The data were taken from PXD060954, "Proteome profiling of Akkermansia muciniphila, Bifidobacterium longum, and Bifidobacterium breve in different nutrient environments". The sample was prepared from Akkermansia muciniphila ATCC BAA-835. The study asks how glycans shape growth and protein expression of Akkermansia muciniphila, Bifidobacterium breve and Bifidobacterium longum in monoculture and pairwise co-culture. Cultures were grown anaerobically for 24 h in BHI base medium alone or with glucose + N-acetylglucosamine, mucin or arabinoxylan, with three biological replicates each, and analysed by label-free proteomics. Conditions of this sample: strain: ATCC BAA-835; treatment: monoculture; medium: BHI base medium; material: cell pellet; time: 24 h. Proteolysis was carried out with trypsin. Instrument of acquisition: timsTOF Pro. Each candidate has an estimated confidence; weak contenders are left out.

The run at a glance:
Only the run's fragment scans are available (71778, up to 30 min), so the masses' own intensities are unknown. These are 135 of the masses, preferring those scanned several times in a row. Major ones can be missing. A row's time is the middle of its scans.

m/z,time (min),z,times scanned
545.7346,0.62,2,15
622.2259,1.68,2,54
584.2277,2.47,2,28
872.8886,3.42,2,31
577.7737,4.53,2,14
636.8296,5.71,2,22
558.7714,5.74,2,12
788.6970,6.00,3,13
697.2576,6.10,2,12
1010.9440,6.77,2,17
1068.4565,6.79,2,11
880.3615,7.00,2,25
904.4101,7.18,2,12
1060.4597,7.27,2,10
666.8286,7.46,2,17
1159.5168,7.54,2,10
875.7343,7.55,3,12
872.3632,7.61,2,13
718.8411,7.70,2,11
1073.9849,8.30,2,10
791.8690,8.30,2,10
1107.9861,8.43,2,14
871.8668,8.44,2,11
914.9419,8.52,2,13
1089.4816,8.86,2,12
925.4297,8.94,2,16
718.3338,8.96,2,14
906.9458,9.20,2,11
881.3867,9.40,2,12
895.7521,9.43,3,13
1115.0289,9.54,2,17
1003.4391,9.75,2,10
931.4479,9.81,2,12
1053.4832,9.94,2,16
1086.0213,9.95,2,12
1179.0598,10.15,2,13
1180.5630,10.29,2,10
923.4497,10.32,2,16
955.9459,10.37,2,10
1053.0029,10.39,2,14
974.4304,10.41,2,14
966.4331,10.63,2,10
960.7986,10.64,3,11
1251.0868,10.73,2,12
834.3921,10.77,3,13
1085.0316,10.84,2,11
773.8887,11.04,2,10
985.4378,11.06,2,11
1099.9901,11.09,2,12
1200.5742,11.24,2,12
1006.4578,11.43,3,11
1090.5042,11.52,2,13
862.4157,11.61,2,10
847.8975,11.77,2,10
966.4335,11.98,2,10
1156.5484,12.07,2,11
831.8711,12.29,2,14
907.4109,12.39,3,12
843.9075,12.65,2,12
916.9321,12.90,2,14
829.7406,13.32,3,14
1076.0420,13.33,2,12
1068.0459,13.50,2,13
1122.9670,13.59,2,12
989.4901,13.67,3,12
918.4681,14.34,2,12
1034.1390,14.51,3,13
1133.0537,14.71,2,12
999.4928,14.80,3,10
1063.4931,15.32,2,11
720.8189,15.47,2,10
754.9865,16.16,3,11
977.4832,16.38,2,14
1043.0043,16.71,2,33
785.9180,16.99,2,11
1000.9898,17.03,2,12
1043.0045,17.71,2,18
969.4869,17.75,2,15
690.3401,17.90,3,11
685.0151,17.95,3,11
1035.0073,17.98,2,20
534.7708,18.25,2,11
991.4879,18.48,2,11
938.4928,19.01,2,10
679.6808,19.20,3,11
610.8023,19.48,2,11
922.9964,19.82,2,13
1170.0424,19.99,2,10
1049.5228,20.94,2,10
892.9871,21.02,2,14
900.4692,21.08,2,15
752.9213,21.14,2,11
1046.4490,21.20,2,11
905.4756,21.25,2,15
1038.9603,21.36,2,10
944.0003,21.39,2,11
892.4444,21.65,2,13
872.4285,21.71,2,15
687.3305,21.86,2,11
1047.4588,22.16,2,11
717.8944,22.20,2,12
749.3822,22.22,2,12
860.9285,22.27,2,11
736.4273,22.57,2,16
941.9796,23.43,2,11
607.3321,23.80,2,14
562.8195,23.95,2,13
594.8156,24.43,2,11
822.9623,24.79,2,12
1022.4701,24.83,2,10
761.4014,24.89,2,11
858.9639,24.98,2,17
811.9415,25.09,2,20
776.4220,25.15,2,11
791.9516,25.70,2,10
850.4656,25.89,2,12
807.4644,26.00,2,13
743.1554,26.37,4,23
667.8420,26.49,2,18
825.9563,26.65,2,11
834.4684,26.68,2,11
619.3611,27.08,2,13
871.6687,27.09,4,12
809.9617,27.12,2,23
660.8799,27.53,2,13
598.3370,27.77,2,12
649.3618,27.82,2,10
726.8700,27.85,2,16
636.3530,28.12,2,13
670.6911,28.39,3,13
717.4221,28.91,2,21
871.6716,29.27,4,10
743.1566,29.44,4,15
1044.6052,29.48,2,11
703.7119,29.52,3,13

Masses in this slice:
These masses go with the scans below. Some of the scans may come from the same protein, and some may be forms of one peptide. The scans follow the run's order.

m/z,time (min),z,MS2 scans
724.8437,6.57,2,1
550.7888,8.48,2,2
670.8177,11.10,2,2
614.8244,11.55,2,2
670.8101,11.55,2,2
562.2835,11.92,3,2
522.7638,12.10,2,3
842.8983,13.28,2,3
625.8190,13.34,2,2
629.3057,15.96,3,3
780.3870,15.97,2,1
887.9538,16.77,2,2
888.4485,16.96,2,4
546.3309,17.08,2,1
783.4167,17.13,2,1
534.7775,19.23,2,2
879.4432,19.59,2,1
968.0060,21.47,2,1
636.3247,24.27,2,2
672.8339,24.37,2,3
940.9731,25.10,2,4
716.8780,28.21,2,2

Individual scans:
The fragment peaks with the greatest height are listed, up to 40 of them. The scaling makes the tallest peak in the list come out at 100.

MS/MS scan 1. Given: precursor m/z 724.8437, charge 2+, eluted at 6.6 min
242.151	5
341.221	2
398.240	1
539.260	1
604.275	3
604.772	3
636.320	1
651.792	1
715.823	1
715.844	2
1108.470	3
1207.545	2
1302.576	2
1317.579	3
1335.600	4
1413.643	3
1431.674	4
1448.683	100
Top candidate: LQVGDDNAHGHASK (0.90)
Source protein: ATP synthase subunit a (atpB, B2UNY0)
Ions assigned:
precursor 1448.68
b2 242.15
y13 1335.60
y12^2+ isotope 604.77
y13-H2O 1317.58
y11 1108.47
y12^2+ 604.28
precursor-H2O^2+ 715.84
y12 1207.55
b3 341.22
b13 1302.58
y6 636.32
b13^2+ 651.79
b4 398.24

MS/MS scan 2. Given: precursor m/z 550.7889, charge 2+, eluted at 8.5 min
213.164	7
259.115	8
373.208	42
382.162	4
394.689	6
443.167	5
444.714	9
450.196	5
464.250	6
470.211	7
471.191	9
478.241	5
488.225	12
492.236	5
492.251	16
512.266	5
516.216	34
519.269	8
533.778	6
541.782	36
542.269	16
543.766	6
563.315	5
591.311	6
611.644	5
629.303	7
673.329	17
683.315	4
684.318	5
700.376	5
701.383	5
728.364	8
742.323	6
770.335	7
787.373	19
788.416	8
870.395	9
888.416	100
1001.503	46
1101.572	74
Top candidate: VLTNYHPEK (0.99)
Source protein: Glycosyl transferase group 1 (Amuc_2082, B2UPC0)
Ions assigned:
y7 888.42
y8 1001.50
y3 373.21
precursor-H2O^2+ 541.78
internal TNYH 516.22
y6 787.37
y5 673.33
y4-H2O 492.25
y7^2+ 444.71
b6 728.36
b5 591.31
a6 700.38
a5 563.32

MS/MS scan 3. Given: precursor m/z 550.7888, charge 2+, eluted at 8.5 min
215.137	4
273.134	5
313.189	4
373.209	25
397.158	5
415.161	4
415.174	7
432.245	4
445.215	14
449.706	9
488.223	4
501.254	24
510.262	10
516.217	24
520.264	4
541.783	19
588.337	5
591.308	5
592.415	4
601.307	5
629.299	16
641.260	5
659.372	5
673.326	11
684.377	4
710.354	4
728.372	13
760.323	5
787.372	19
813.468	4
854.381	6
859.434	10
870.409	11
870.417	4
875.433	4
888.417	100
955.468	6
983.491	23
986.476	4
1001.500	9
Same precursor as scan 2 and at about the same time. Recurring here: scan 2's b5, b6, y3, y5, y6, y7 and y8.
Top candidate: VLTNYHPEK (0.99)
Source protein: Glycosyl transferase group 1 (Amuc_2082, B2UPC0)
Ions assigned:
y7 888.42
y3 373.21
internal TNYH 516.22
y8^2+ 501.25
y8-H2O 983.49
y6 787.37
precursor-H2O^2+ 541.78
b6 728.37
y7-H2O 870.41
y5 673.33
y4 510.26
y8 1001.50
internal NYH 415.17
b5 591.31
internal LT 215.14
b6-H2O 710.35

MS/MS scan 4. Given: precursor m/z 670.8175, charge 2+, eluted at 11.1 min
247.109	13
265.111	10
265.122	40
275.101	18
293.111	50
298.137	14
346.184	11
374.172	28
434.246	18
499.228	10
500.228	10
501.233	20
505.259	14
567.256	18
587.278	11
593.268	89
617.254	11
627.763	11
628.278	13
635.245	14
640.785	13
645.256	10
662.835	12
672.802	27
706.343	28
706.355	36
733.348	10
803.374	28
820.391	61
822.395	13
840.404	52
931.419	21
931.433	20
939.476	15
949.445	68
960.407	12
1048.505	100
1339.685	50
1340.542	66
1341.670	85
Top candidate: EYVENLC(cam)SAQK (0.90)
Source protein: Glycosyl transferase group 1 (Amuc_2082, B2UPC0)
Ions assigned:
y9 1048.51
y5 593.27
y8 949.45
y7 820.39
b2 293.11
a2 265.12
y6 706.36
b3-H2O 374.17
y7-NH3 803.37
y8-H2O 931.43
b2-H2O 275.10
b5-H2O 617.25

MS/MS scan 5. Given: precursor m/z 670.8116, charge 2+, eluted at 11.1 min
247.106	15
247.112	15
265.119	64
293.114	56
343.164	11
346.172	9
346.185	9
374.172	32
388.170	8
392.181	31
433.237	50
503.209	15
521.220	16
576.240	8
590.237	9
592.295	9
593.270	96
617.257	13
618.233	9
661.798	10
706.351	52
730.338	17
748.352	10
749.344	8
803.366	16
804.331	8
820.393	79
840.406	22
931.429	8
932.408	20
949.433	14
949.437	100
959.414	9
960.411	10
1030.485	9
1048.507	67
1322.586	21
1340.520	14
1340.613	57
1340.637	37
The same precursor as scan 4 and at about the same time. The peaks in common include scan 4's b2, y5, y6, y7, y8 and y9.
Top candidate: EYVENLC(cam)SAQK (0.99)
Source protein: Glycosyl transferase group 1 (Amuc_2082, B2UPC0)
Ions assigned:
y8 949.44
y5 593.27
y7 820.39
y9 1048.51
a2 265.12
precursor 1340.61
b2 293.11
y6 706.35
y4 433.24
b3-H2O 374.17
b3 392.18
y8-NH3 932.41
b6-H2O 730.34
y7-NH3 803.37
b4 521.22
b4-H2O 503.21
b5-H2O 617.26
precursor-H2O^2+ 661.80
b6 748.35
b5-NH3 618.23
y9-H2O 1030.49
y5-NH3 576.24
y8-H2O 931.43

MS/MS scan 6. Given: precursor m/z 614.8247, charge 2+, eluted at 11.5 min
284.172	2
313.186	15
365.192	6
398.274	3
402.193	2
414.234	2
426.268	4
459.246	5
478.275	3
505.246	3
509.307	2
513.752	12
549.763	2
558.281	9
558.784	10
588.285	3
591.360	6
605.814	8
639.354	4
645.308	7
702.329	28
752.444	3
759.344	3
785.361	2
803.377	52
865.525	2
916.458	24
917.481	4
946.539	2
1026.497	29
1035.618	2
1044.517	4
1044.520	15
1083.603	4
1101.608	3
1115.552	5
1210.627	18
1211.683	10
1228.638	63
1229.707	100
Top candidate: IAQLTGGEHFR (0.50) or IAQITGGEHFR (0.50)
Source protein: von Willebrand factor type A (Amuc_1778, B2UMP0)
Ions assigned, taking the likeliest candidate:
precursor 1228.64
y7 803.38
y6 702.33
y8 916.46
b3 313.19
y9 1044.52
y9-H2O^2+ 513.75
y10^2+ isotope 558.78
y10^2+ 558.28
precursor-H2O^2+ 605.81
y5 645.31
y10 1115.55
y3 459.25
b4 426.27
y4 588.29
a4 398.27
y7-H2O 785.36
internal AQLT 414.23
y10-NH3^2+ 549.76
y7^2+ 402.19
b5-H2O 509.31
Another precursor seems to contribute: HGGIIINQLHK, 2+, precursor 615.36. Ions: y2 284.17, b4 365.19, b5 478.28, b6 591.36, y5 639.35, y6 752.44, y7 865.53, b9 946.54, b10 1083.60

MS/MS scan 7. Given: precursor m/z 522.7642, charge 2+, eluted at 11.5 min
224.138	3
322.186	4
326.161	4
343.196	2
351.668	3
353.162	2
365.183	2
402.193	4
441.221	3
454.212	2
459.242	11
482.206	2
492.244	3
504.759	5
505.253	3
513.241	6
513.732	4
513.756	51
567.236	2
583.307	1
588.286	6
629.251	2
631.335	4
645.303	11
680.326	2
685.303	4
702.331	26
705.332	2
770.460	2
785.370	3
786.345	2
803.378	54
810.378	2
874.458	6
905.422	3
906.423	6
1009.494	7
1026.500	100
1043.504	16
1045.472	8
Top candidate: QLTGGEHFR (0.50) or QITGGEHFR (0.50)
Source protein: von Willebrand factor type A (Amuc_1778, B2UMP0)
Ions assigned, taking the likeliest candidate:
y7 803.38
precursor-H2O^2+ 513.76
y6 702.33
y3 459.24
y5 645.30
y4 588.29
y2 322.19
y6-NH3 685.30
y7^2+ 402.19
y7-H2O 785.37
y6^2+ 351.67
b2-H2O 224.14
y7-NH3 786.35
b3 343.20
b7-H2O 705.33

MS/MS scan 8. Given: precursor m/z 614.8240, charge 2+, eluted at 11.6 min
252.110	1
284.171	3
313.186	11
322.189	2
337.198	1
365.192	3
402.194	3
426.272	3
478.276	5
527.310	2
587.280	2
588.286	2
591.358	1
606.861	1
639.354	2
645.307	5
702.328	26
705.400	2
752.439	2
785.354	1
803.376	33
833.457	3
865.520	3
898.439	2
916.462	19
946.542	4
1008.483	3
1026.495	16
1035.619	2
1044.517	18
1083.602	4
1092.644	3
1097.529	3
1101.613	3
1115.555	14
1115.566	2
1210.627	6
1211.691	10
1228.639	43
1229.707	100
Top candidate: IAQLTGGEHFR (0.50) or IAQITGGEHFR (0.50)
Source protein: von Willebrand factor type A (Amuc_1778, B2UMP0)
Ions assigned, taking the likeliest candidate:
precursor 1228.64
y7 803.38
y6 702.33
y8 916.46
y9 1044.52
y10 1115.56
b3 313.19
y5 645.31
b4 426.27
y7^2+ 402.19
y4 588.29
y2 322.19
Another precursor seems to contribute: HGGIIINQLHK, 2+, precursor 615.36. Ions: b3 252.11, y2 284.17, b4 365.19, b5 478.28, b6 591.36, y5 639.35, b7 705.40, y6 752.44, b8 833.46, y7 865.52, b9 946.54, b10 1083.60, y10 1092.64

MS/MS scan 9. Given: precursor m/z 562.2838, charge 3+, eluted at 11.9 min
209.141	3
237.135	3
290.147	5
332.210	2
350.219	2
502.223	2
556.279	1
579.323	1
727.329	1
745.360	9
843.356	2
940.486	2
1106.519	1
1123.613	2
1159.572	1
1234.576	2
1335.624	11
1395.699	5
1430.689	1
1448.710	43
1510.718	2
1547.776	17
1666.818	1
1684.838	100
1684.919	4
Top candidate: HVITQFVDSRPDDR (0.99)
Source protein: von Willebrand factor type A (Amuc_1778, B2UMP0)
Ions assigned:
precursor 1684.84
y12 1448.71
y13 1547.78
y11 1335.62
y6 745.36
y2 290.15
b12 1395.70
b2 237.14
a2 209.14
b3 350.22
y10 1234.58
y4 502.22
b8 940.49
b13 1510.72
b3-H2O 332.21
y7-NH3 843.36
y12-H2O 1430.69
y9 1106.52
precursor-H2O^3+ 556.28
b5 579.32

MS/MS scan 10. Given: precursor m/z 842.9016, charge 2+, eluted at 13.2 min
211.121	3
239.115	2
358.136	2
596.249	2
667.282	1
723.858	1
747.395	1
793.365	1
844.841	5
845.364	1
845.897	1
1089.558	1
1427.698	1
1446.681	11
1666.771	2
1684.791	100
Top candidate: THPEMAGDVETLTQR (0.90)
Source protein: Glycosyltransferase family 1 protein (Amuc_2085, B2UPL6)
Ions assigned:
precursor 1684.79
y13 1446.68
a2 211.12
b2 239.12
b5 596.25
b6 667.28
y13^2+ 723.86
y10 1089.56
y6 747.40

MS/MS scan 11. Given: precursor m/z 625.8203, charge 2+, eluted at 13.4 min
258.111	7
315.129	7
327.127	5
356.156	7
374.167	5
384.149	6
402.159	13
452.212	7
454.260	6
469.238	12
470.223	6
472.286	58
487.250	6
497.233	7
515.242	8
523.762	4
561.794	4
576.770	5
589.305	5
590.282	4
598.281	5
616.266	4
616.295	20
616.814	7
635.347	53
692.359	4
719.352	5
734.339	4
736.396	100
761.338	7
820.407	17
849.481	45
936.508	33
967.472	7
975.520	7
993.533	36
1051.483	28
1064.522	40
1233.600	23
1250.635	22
Top candidate: GAEGSITYPTVR (0.99)
Source protein: von Willebrand factor type A (Amuc_1778, B2UMP0)
Ions assigned:
y6 736.40
y4 472.29
y5 635.35
y7 849.48
y9 993.53
y8 936.51
precursor 1250.64
b7 616.30
b5 402.16
b6 515.24
b8-H2O 761.34
b6-H2O 497.23
precursor-H2O^2+ 616.81
b3 258.11
b4 315.13
y9-H2O 975.52
b5-H2O 384.15
a6 487.25
a5 374.17
b7-H2O 598.28
y10^2+ 561.79
Another precursor seems to contribute: ADPFTESQIDK, 2+, precursor 625.80. Ions: y6 719.35, y7 820.41, y8 967.47, y9 1064.52

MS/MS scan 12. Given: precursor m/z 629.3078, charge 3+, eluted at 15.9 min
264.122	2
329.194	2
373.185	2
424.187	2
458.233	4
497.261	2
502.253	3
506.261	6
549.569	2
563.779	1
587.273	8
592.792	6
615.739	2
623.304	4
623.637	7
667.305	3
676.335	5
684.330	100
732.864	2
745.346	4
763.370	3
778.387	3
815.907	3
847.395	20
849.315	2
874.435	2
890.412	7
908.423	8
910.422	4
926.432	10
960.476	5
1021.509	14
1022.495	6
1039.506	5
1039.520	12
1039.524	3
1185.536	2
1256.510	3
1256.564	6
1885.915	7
Top candidate: QEAPHLSYLYPEEPGR (0.99)
Source protein: Glycosyltransferase family 1 protein (Amuc_2085, B2UPL6)
Ions assigned:
y6 684.33
y7 847.40
b9-H2O 1021.51
b9 1039.52
b8 926.43
b8-H2O 908.42
y5 587.27
precursor-NH3^3+ 623.64
b9-NH3 1022.50
b10-H2O^2+ 592.79
y8 960.48
b6 676.34
precursor-H2O^3+ 623.30
y4 458.23
y6-NH3 667.31
b7 763.37
y3 329.19
b7-H2O^2+ 373.19
b10-NH3 1185.54

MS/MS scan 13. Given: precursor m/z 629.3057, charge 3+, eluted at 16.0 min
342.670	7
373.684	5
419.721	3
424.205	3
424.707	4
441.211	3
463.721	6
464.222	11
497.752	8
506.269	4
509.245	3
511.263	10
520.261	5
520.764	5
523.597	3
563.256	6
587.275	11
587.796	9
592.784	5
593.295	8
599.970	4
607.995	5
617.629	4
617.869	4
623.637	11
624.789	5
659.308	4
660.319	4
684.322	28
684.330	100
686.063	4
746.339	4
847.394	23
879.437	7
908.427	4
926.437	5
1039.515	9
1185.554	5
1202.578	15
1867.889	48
The same precursor as scan 12 and at about the same time. Recurring here: that scan's b8, b9, y5, y6 and y7.
Top candidate: QEAPHLSYLYPEEPGR (0.90)
Source protein: Glycosyltransferase family 1 protein (Amuc_2085, B2UPL6)
Ions assigned:
y6 684.33
y7 847.39
b10 1202.58
y5 587.28
precursor-NH3^3+ 623.64
b9-H2O^2+ 511.26
b9 1039.52
y6^2+ 342.67
y15^2+ 879.44
b8^2+ 463.72
b5 563.26
b9^2+ isotope 520.76
b10-H2O^2+ 592.78
b7-NH3^2+ 373.68
b8 926.44
b9^2+ 520.26
b10-NH3 1185.55
b7-NH3 746.34
b6-NH3 659.31
b8-H2O 908.43
y4-NH3 441.21
y7^2+ 424.21

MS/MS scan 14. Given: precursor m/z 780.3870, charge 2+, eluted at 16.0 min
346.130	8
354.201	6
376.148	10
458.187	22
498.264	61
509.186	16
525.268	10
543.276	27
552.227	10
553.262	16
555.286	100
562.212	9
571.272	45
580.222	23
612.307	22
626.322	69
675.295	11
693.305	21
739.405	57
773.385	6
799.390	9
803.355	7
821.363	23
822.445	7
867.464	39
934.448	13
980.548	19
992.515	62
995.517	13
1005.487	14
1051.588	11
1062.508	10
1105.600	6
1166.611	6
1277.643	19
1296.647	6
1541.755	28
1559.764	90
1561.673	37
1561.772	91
Top candidate: YTEDALQLAGPPER (0.99)
Source protein: Glycosyl transferase group 1 (Amuc_2082, B2UPC0)
Ions assigned:
y5 555.29
precursor 1559.76
y6 626.32
y4 498.26
y7 739.41
y8 867.46
b5 580.22
b7 821.36
b6 693.31
y9 980.55
y12-H2O 1277.64
b4 509.19
b9 1005.49
b8 934.45
b6-H2O 675.30
y10 1051.59
b3-H2O 376.15
a5 552.23
b10 1062.51
b5-H2O 562.21
b7-H2O 803.36
y11 1166.61

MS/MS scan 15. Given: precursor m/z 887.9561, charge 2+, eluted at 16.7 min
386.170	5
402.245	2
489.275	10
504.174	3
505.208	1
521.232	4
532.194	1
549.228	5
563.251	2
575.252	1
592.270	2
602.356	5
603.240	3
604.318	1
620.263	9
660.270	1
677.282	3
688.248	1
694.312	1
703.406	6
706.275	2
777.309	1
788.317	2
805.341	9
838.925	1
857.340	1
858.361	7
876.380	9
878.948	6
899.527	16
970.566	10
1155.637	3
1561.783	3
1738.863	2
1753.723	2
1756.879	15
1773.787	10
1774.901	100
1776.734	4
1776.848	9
Top candidate: VNGDYAGQAPVTLSLNR (0.99)
Source protein: PEGA domain-containing protein (Amuc_1752, B2UML4)
Ions assigned:
precursor 1774.90
y8 899.53
y9 970.57
y4 489.28
b6 620.26
b8 805.34
b9 876.38
b9-H2O 858.36
precursor-H2O^2+ 878.95
y6 703.41
b5 549.23
b4 386.17
y5 602.36
a5 521.23
y11 1155.64
b6-NH3 603.24
b7 677.28
y15 1561.78
b8-NH3 788.32
y3 402.25
a6 592.27
b5-NH3 532.19

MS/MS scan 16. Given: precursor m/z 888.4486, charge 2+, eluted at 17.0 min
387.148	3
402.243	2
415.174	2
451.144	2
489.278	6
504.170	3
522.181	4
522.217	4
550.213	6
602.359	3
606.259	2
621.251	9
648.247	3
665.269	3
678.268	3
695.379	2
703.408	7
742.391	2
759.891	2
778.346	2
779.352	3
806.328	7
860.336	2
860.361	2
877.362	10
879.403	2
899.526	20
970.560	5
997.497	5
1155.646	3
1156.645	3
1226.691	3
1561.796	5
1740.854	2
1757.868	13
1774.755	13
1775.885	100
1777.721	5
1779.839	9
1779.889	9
Against scan 15, the neutral mass is about 0.99 Da heavier. Shared peaks include that scan's y3, y4, y5, y6, y8, y9, y11 and y15. Moved by the same mass: scan 15's b4 to 387.15, b5 to 550.21, b6 to 621.25, b7 to 678.27, b8 to 806.33.
Top candidate: VN(deam)GDYAGQAPVTLSLNR (0.95)
Source protein: PEGA domain-containing protein (Amuc_1752, B2UML4)
Ions assigned:
precursor 1775.89
y8 899.53
b9 877.36
b6 621.25
y6 703.41
b8 806.33
b5 550.21
y4 489.28
y15 1561.80
y9 970.56
a5 522.22
y12 1226.69
y11 isotope 1156.65
y5 602.36
b7 678.27
b4 387.15
y11 1155.65
y3 402.24
internal N(deam)GDY 451.14
y13^2+ 695.38
b9-NH3 860.34

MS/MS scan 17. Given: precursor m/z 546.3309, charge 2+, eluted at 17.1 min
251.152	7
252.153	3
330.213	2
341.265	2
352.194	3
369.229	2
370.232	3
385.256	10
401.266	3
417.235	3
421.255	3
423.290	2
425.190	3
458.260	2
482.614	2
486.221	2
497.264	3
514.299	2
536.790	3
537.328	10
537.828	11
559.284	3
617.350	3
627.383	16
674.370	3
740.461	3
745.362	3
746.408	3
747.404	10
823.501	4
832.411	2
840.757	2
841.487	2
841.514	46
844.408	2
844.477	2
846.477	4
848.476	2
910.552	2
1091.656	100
Top candidate: HLTLLEPIR (0.99)
Source protein: Glycosyltransferase family 1 protein (Amuc_2085, B2UPL6)
Ions assigned:
precursor 1091.66
y7 841.51
y5 627.38
precursor-NH3^2+ 537.83
precursor-H2O^2+ 537.33
y3 385.26
b2 251.15
y7-H2O 823.50
y4-NH3 497.26
y7^2+ 421.26
b3 352.19
y6 740.46
y4 514.30

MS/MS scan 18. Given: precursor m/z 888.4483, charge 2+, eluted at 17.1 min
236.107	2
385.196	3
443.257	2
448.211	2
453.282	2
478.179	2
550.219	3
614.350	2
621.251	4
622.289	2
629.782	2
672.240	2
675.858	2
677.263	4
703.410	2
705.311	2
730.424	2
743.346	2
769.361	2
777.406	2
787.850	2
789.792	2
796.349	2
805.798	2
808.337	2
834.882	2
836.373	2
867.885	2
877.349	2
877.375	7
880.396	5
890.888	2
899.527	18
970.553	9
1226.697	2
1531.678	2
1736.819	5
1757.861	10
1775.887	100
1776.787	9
Same precursor as scan 16 and at about the same time. Shared peaks include that scan's b5, b6, b9, y6, y8, y9 and y12.
Top candidate: VN(deam)GDYAGQAPVTLSLNR (0.70)
Source protein: PEGA domain-containing protein (Amuc_1752, B2UML4), if the peptide is right
Ions assigned:
precursor 1775.89
y8 899.53
y9 970.55
b9 877.38
b6 621.25
b5 550.22
y6 703.41
y12 1226.70

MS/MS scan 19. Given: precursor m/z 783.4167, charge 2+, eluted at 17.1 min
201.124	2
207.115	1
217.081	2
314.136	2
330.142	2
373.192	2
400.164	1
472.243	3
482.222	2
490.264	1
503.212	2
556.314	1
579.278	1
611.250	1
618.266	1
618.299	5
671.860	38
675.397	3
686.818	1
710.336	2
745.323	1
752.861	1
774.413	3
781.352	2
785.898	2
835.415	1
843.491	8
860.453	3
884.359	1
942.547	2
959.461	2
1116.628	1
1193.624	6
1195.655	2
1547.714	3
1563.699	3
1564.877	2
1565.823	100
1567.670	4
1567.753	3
Top candidate: LMQPVHEAILQMR (0.90)
Source protein: Glycosyltransferase family 1 protein (Amuc_2085, B2UPL6)
Ions assigned:
precursor 1565.82
y10 1193.62
precursor-H2O^2+ 774.41
y7 860.45
b3 373.19
y8-H2O^2+ 490.26
b7 835.42

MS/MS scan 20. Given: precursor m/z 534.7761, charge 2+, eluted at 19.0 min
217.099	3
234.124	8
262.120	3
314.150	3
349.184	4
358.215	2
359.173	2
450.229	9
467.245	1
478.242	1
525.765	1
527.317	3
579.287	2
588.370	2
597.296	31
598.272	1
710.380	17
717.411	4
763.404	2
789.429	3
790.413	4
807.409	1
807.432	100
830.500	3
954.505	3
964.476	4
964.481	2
Top candidate: NFPLFTSSR (0.99)
Source protein: Glycosyltransferase family 1 protein (Amuc_2085, B2UPL6)
Ions assigned:
y7 807.43
y5 597.30
y6 710.38
y4 450.23
a2 234.12
y3 349.18
y7-NH3 790.41
y8 954.51
y7-H2O 789.43
b2 262.12
y5-H2O 579.29
internal FPL 358.22
b3 359.17
precursor-H2O^2+ 525.77
b7 807.41

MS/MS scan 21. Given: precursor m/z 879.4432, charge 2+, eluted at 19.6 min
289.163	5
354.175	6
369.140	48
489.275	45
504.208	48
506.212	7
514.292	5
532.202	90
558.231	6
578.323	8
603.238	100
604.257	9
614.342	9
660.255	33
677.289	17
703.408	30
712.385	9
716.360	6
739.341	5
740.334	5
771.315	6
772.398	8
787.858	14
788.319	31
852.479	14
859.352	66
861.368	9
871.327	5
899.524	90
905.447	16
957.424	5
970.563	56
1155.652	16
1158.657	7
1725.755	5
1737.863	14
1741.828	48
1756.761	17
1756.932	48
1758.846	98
Relative to scan 15, this peptide measures about 17.03 Da lighter. Recurring here: scan 15's y4, y6, y8, y9 and y11. Shifted by that mass: scan 15's b4 to 369.14, b5 to 532.20, b6 to 603.24, b7 to 660.26, b8 to 788.32.
Top candidate: VN(-nh3)GDYAGQAPVTLSLNR (0.70)
Source protein: PEGA domain-containing protein (Amuc_1752, B2UML4), if the peptide is right
Ions assigned:
b6 603.24
y8 899.52
b5 532.20
b9 859.35
y9 970.56
a5 504.21
b4 369.14
y4 489.28
b7 660.26
b8 788.32
y6 703.41
y11 1155.65
y11^2+ 578.32
y15-H2O^2+ 772.40
internal GQAP 354.18
y2 289.16

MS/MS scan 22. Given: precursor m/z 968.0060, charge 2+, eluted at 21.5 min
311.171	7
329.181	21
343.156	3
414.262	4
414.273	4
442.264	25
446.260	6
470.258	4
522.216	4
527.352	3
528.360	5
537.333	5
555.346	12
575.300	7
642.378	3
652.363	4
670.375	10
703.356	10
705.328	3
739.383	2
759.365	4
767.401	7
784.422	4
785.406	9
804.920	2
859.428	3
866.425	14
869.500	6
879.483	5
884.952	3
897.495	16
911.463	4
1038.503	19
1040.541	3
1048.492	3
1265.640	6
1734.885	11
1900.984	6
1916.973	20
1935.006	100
Top candidate: LSQILDNIATYQELADK (0.99)
Source protein: Glycosyltransferase family 1 protein (Amuc_2085, B2UPL6)
Ions assigned:
precursor 1935.01
b4 442.26
b3 329.18
y9 1038.50
b8 897.50
y7 866.43
b5 555.35
y15 1734.89
y6 703.36
b6 670.38
y5 575.30
b7-NH3 767.40
b3-H2O 311.17
y11 1265.64
a8 869.50
y4 446.26
b5-H2O 537.33
b8-H2O 879.48
b7 784.42
internal QILD 470.26
b6-H2O 652.36
internal TYQE 522.22
a4 414.27
y16^2+ 911.46
y15-NH3^2+ 859.43
a6 642.38
a5 527.35

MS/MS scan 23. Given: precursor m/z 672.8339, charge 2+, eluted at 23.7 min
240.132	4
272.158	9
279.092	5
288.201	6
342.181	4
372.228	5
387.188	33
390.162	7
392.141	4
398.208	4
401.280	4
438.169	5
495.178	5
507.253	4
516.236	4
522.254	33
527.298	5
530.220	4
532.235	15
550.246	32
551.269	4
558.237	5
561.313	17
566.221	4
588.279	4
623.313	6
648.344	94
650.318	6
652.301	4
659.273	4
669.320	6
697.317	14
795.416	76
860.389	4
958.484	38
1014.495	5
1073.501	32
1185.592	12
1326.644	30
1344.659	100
Top candidate: TGLDYFSC(cam)LLR (0.99)
Source protein: Glycosyl transferase group 1 (Amuc_2082, B2UPC0)
Ions assigned:
precursor 1344.66
y5 648.34
y6 795.42
y7 958.48
b4 387.19
a5 522.25
y8 1073.50
b5 550.25
y4 561.31
b5-H2O 532.24
b6 697.32
b3 272.16
y2 288.20
a6 669.32
y3 401.28
y6^2+ 398.21

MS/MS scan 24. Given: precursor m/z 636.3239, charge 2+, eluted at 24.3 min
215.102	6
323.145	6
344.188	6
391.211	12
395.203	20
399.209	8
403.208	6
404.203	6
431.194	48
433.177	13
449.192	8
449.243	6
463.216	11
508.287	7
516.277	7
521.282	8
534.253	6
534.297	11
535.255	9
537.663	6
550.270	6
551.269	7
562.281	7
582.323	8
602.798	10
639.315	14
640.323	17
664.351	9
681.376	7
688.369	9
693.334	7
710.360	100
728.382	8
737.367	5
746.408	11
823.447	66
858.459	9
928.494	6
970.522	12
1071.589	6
Top candidate: no confident match

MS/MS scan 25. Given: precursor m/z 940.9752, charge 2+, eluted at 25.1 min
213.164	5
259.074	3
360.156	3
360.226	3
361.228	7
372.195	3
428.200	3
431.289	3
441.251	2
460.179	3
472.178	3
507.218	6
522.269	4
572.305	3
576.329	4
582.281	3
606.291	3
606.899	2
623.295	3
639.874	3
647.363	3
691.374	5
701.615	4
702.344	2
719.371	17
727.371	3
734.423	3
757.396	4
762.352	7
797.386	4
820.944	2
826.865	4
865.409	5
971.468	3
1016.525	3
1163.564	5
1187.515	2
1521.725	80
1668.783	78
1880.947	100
Top candidate: LVFPDFPSLC(cam)EGLASTK (0.90)
Source protein: Glycosyltransferase family 1 protein (Amuc_2085, B2UPL6)
Ions assigned:
y14 1521.73
y15 1668.78
b6 719.37
internal FPDF 507.22
y8 865.41
a6 691.37
y6 576.33
b3 360.23
b5 572.31

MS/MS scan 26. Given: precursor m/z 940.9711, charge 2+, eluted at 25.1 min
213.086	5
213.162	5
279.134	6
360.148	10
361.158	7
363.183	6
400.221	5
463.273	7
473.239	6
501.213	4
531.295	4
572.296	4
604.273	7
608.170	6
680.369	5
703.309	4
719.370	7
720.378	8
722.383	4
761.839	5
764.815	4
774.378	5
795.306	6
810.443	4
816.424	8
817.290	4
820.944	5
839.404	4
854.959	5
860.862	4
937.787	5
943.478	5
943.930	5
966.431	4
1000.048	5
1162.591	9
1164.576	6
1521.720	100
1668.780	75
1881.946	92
The same precursor as scan 25 and at about the same time. Recurring here: scan 25's b6, y14 and y15.
Top candidate: LVFPDFPSLC(cam)EGLASTK (0.90)
Source protein: Glycosyltransferase family 1 protein (Amuc_2085, B2UPL6)
Ions assigned:
y14 1521.72
y15 1668.78
y11 1162.59
b7 816.42
b6 719.37
b2 213.16
internal PD 213.09

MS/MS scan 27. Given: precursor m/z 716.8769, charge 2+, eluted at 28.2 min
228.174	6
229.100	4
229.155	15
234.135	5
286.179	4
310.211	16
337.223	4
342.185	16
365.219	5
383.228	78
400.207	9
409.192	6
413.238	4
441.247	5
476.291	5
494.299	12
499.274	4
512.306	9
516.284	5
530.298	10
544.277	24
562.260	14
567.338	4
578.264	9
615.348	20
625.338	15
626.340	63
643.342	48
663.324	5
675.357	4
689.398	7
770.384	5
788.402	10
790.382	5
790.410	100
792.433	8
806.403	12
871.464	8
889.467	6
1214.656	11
Top candidate: not identified

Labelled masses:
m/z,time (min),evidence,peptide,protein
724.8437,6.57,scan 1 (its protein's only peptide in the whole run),LQVGDDNAHGHASK,atpB (rests on one peptide)
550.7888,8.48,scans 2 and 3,VLTNYHPEK,Glycosyl transferase group 1 (B2UPC0)
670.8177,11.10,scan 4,EYVENLC(cam)SAQK,Glycosyl transferase group 1 (B2UPC0)
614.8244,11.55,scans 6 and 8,IAQLTGGEHFR (I or L uncertain),von Willebrand factor type A (B2UMP0)
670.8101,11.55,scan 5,EYVENLC(cam)SAQK,Glycosyl transferase group 1 (B2UPC0)
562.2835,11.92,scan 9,HVITQFVDSRPDDR,von Willebrand factor type A (B2UMP0)
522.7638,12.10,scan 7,QLTGGEHFR (I or L uncertain),von Willebrand factor type A (B2UMP0)
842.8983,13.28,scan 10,THPEMAGDVETLTQR,Glycosyltransferase family 1 protein (B2UPL6)
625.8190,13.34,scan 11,GAEGSITYPTVR,von Willebrand factor type A (B2UMP0)
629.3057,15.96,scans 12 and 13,QEAPHLSYLYPEEPGR,Glycosyltransferase family 1 protein (B2UPL6)
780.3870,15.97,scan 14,YTEDALQLAGPPER,Glycosyl transferase group 1 (B2UPC0)
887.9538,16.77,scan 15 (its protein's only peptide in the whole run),VNGDYAGQAPVTLSLNR,PEGA domain-containing protein (B2UML4) (rests on one peptide)
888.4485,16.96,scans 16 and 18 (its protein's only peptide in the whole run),VN(deam)GDYAGQAPVTLSLNR,PEGA domain-containing protein (B2UML4) (rests on one peptide)
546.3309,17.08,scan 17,HLTLLEPIR,Glycosyltransferase family 1 protein (B2UPL6)
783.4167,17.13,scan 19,LMQPVHEAILQMR,Glycosyltransferase family 1 protein (B2UPL6)
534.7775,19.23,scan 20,NFPLFTSSR,Glycosyltransferase family 1 protein (B2UPL6)
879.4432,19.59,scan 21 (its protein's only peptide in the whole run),VN(-nh3)GDYAGQAPVTLSLNR (uncertain),"PEGA domain-containing protein (B2UML4), if the peptide is right (rests on one peptide)"
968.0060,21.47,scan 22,LSQILDNIATYQELADK,Glycosyltransferase family 1 protein (B2UPL6)
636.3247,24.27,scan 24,unassigned,-
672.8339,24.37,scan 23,TGLDYFSC(cam)LLR,Glycosyl transferase group 1 (B2UPC0)
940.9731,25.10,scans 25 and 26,LVFPDFPSLC(cam)EGLASTK,Glycosyltransferase family 1 protein (B2UPL6)
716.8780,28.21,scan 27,unassigned,-

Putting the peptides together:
- Scans 2, 3, 4, 5, 14 and 23: 4 peptides of Glycosyl transferase group 1 (Amuc_2082, B2UPC0). These scans cover residues 69-79, 117-127, 178-191 and 363-371 of its 384 residues.
- Scans 6, 7, 8, 9 and 11: 4 peptides of von Willebrand factor type A (Amuc_1778, B2UMP0). These scans cover residues 30-41, 122-135 and 258-268 of its 328 residues.
- Scans 10, 12, 13, 17, 19, 20, 22, 25 and 26: 7 peptides of Glycosyltransferase family 1 protein (Amuc_2085, B2UPL6). These scans cover residues 3-11, 56-64, 166-211, 221-235 and 276-292 of its 321 residues.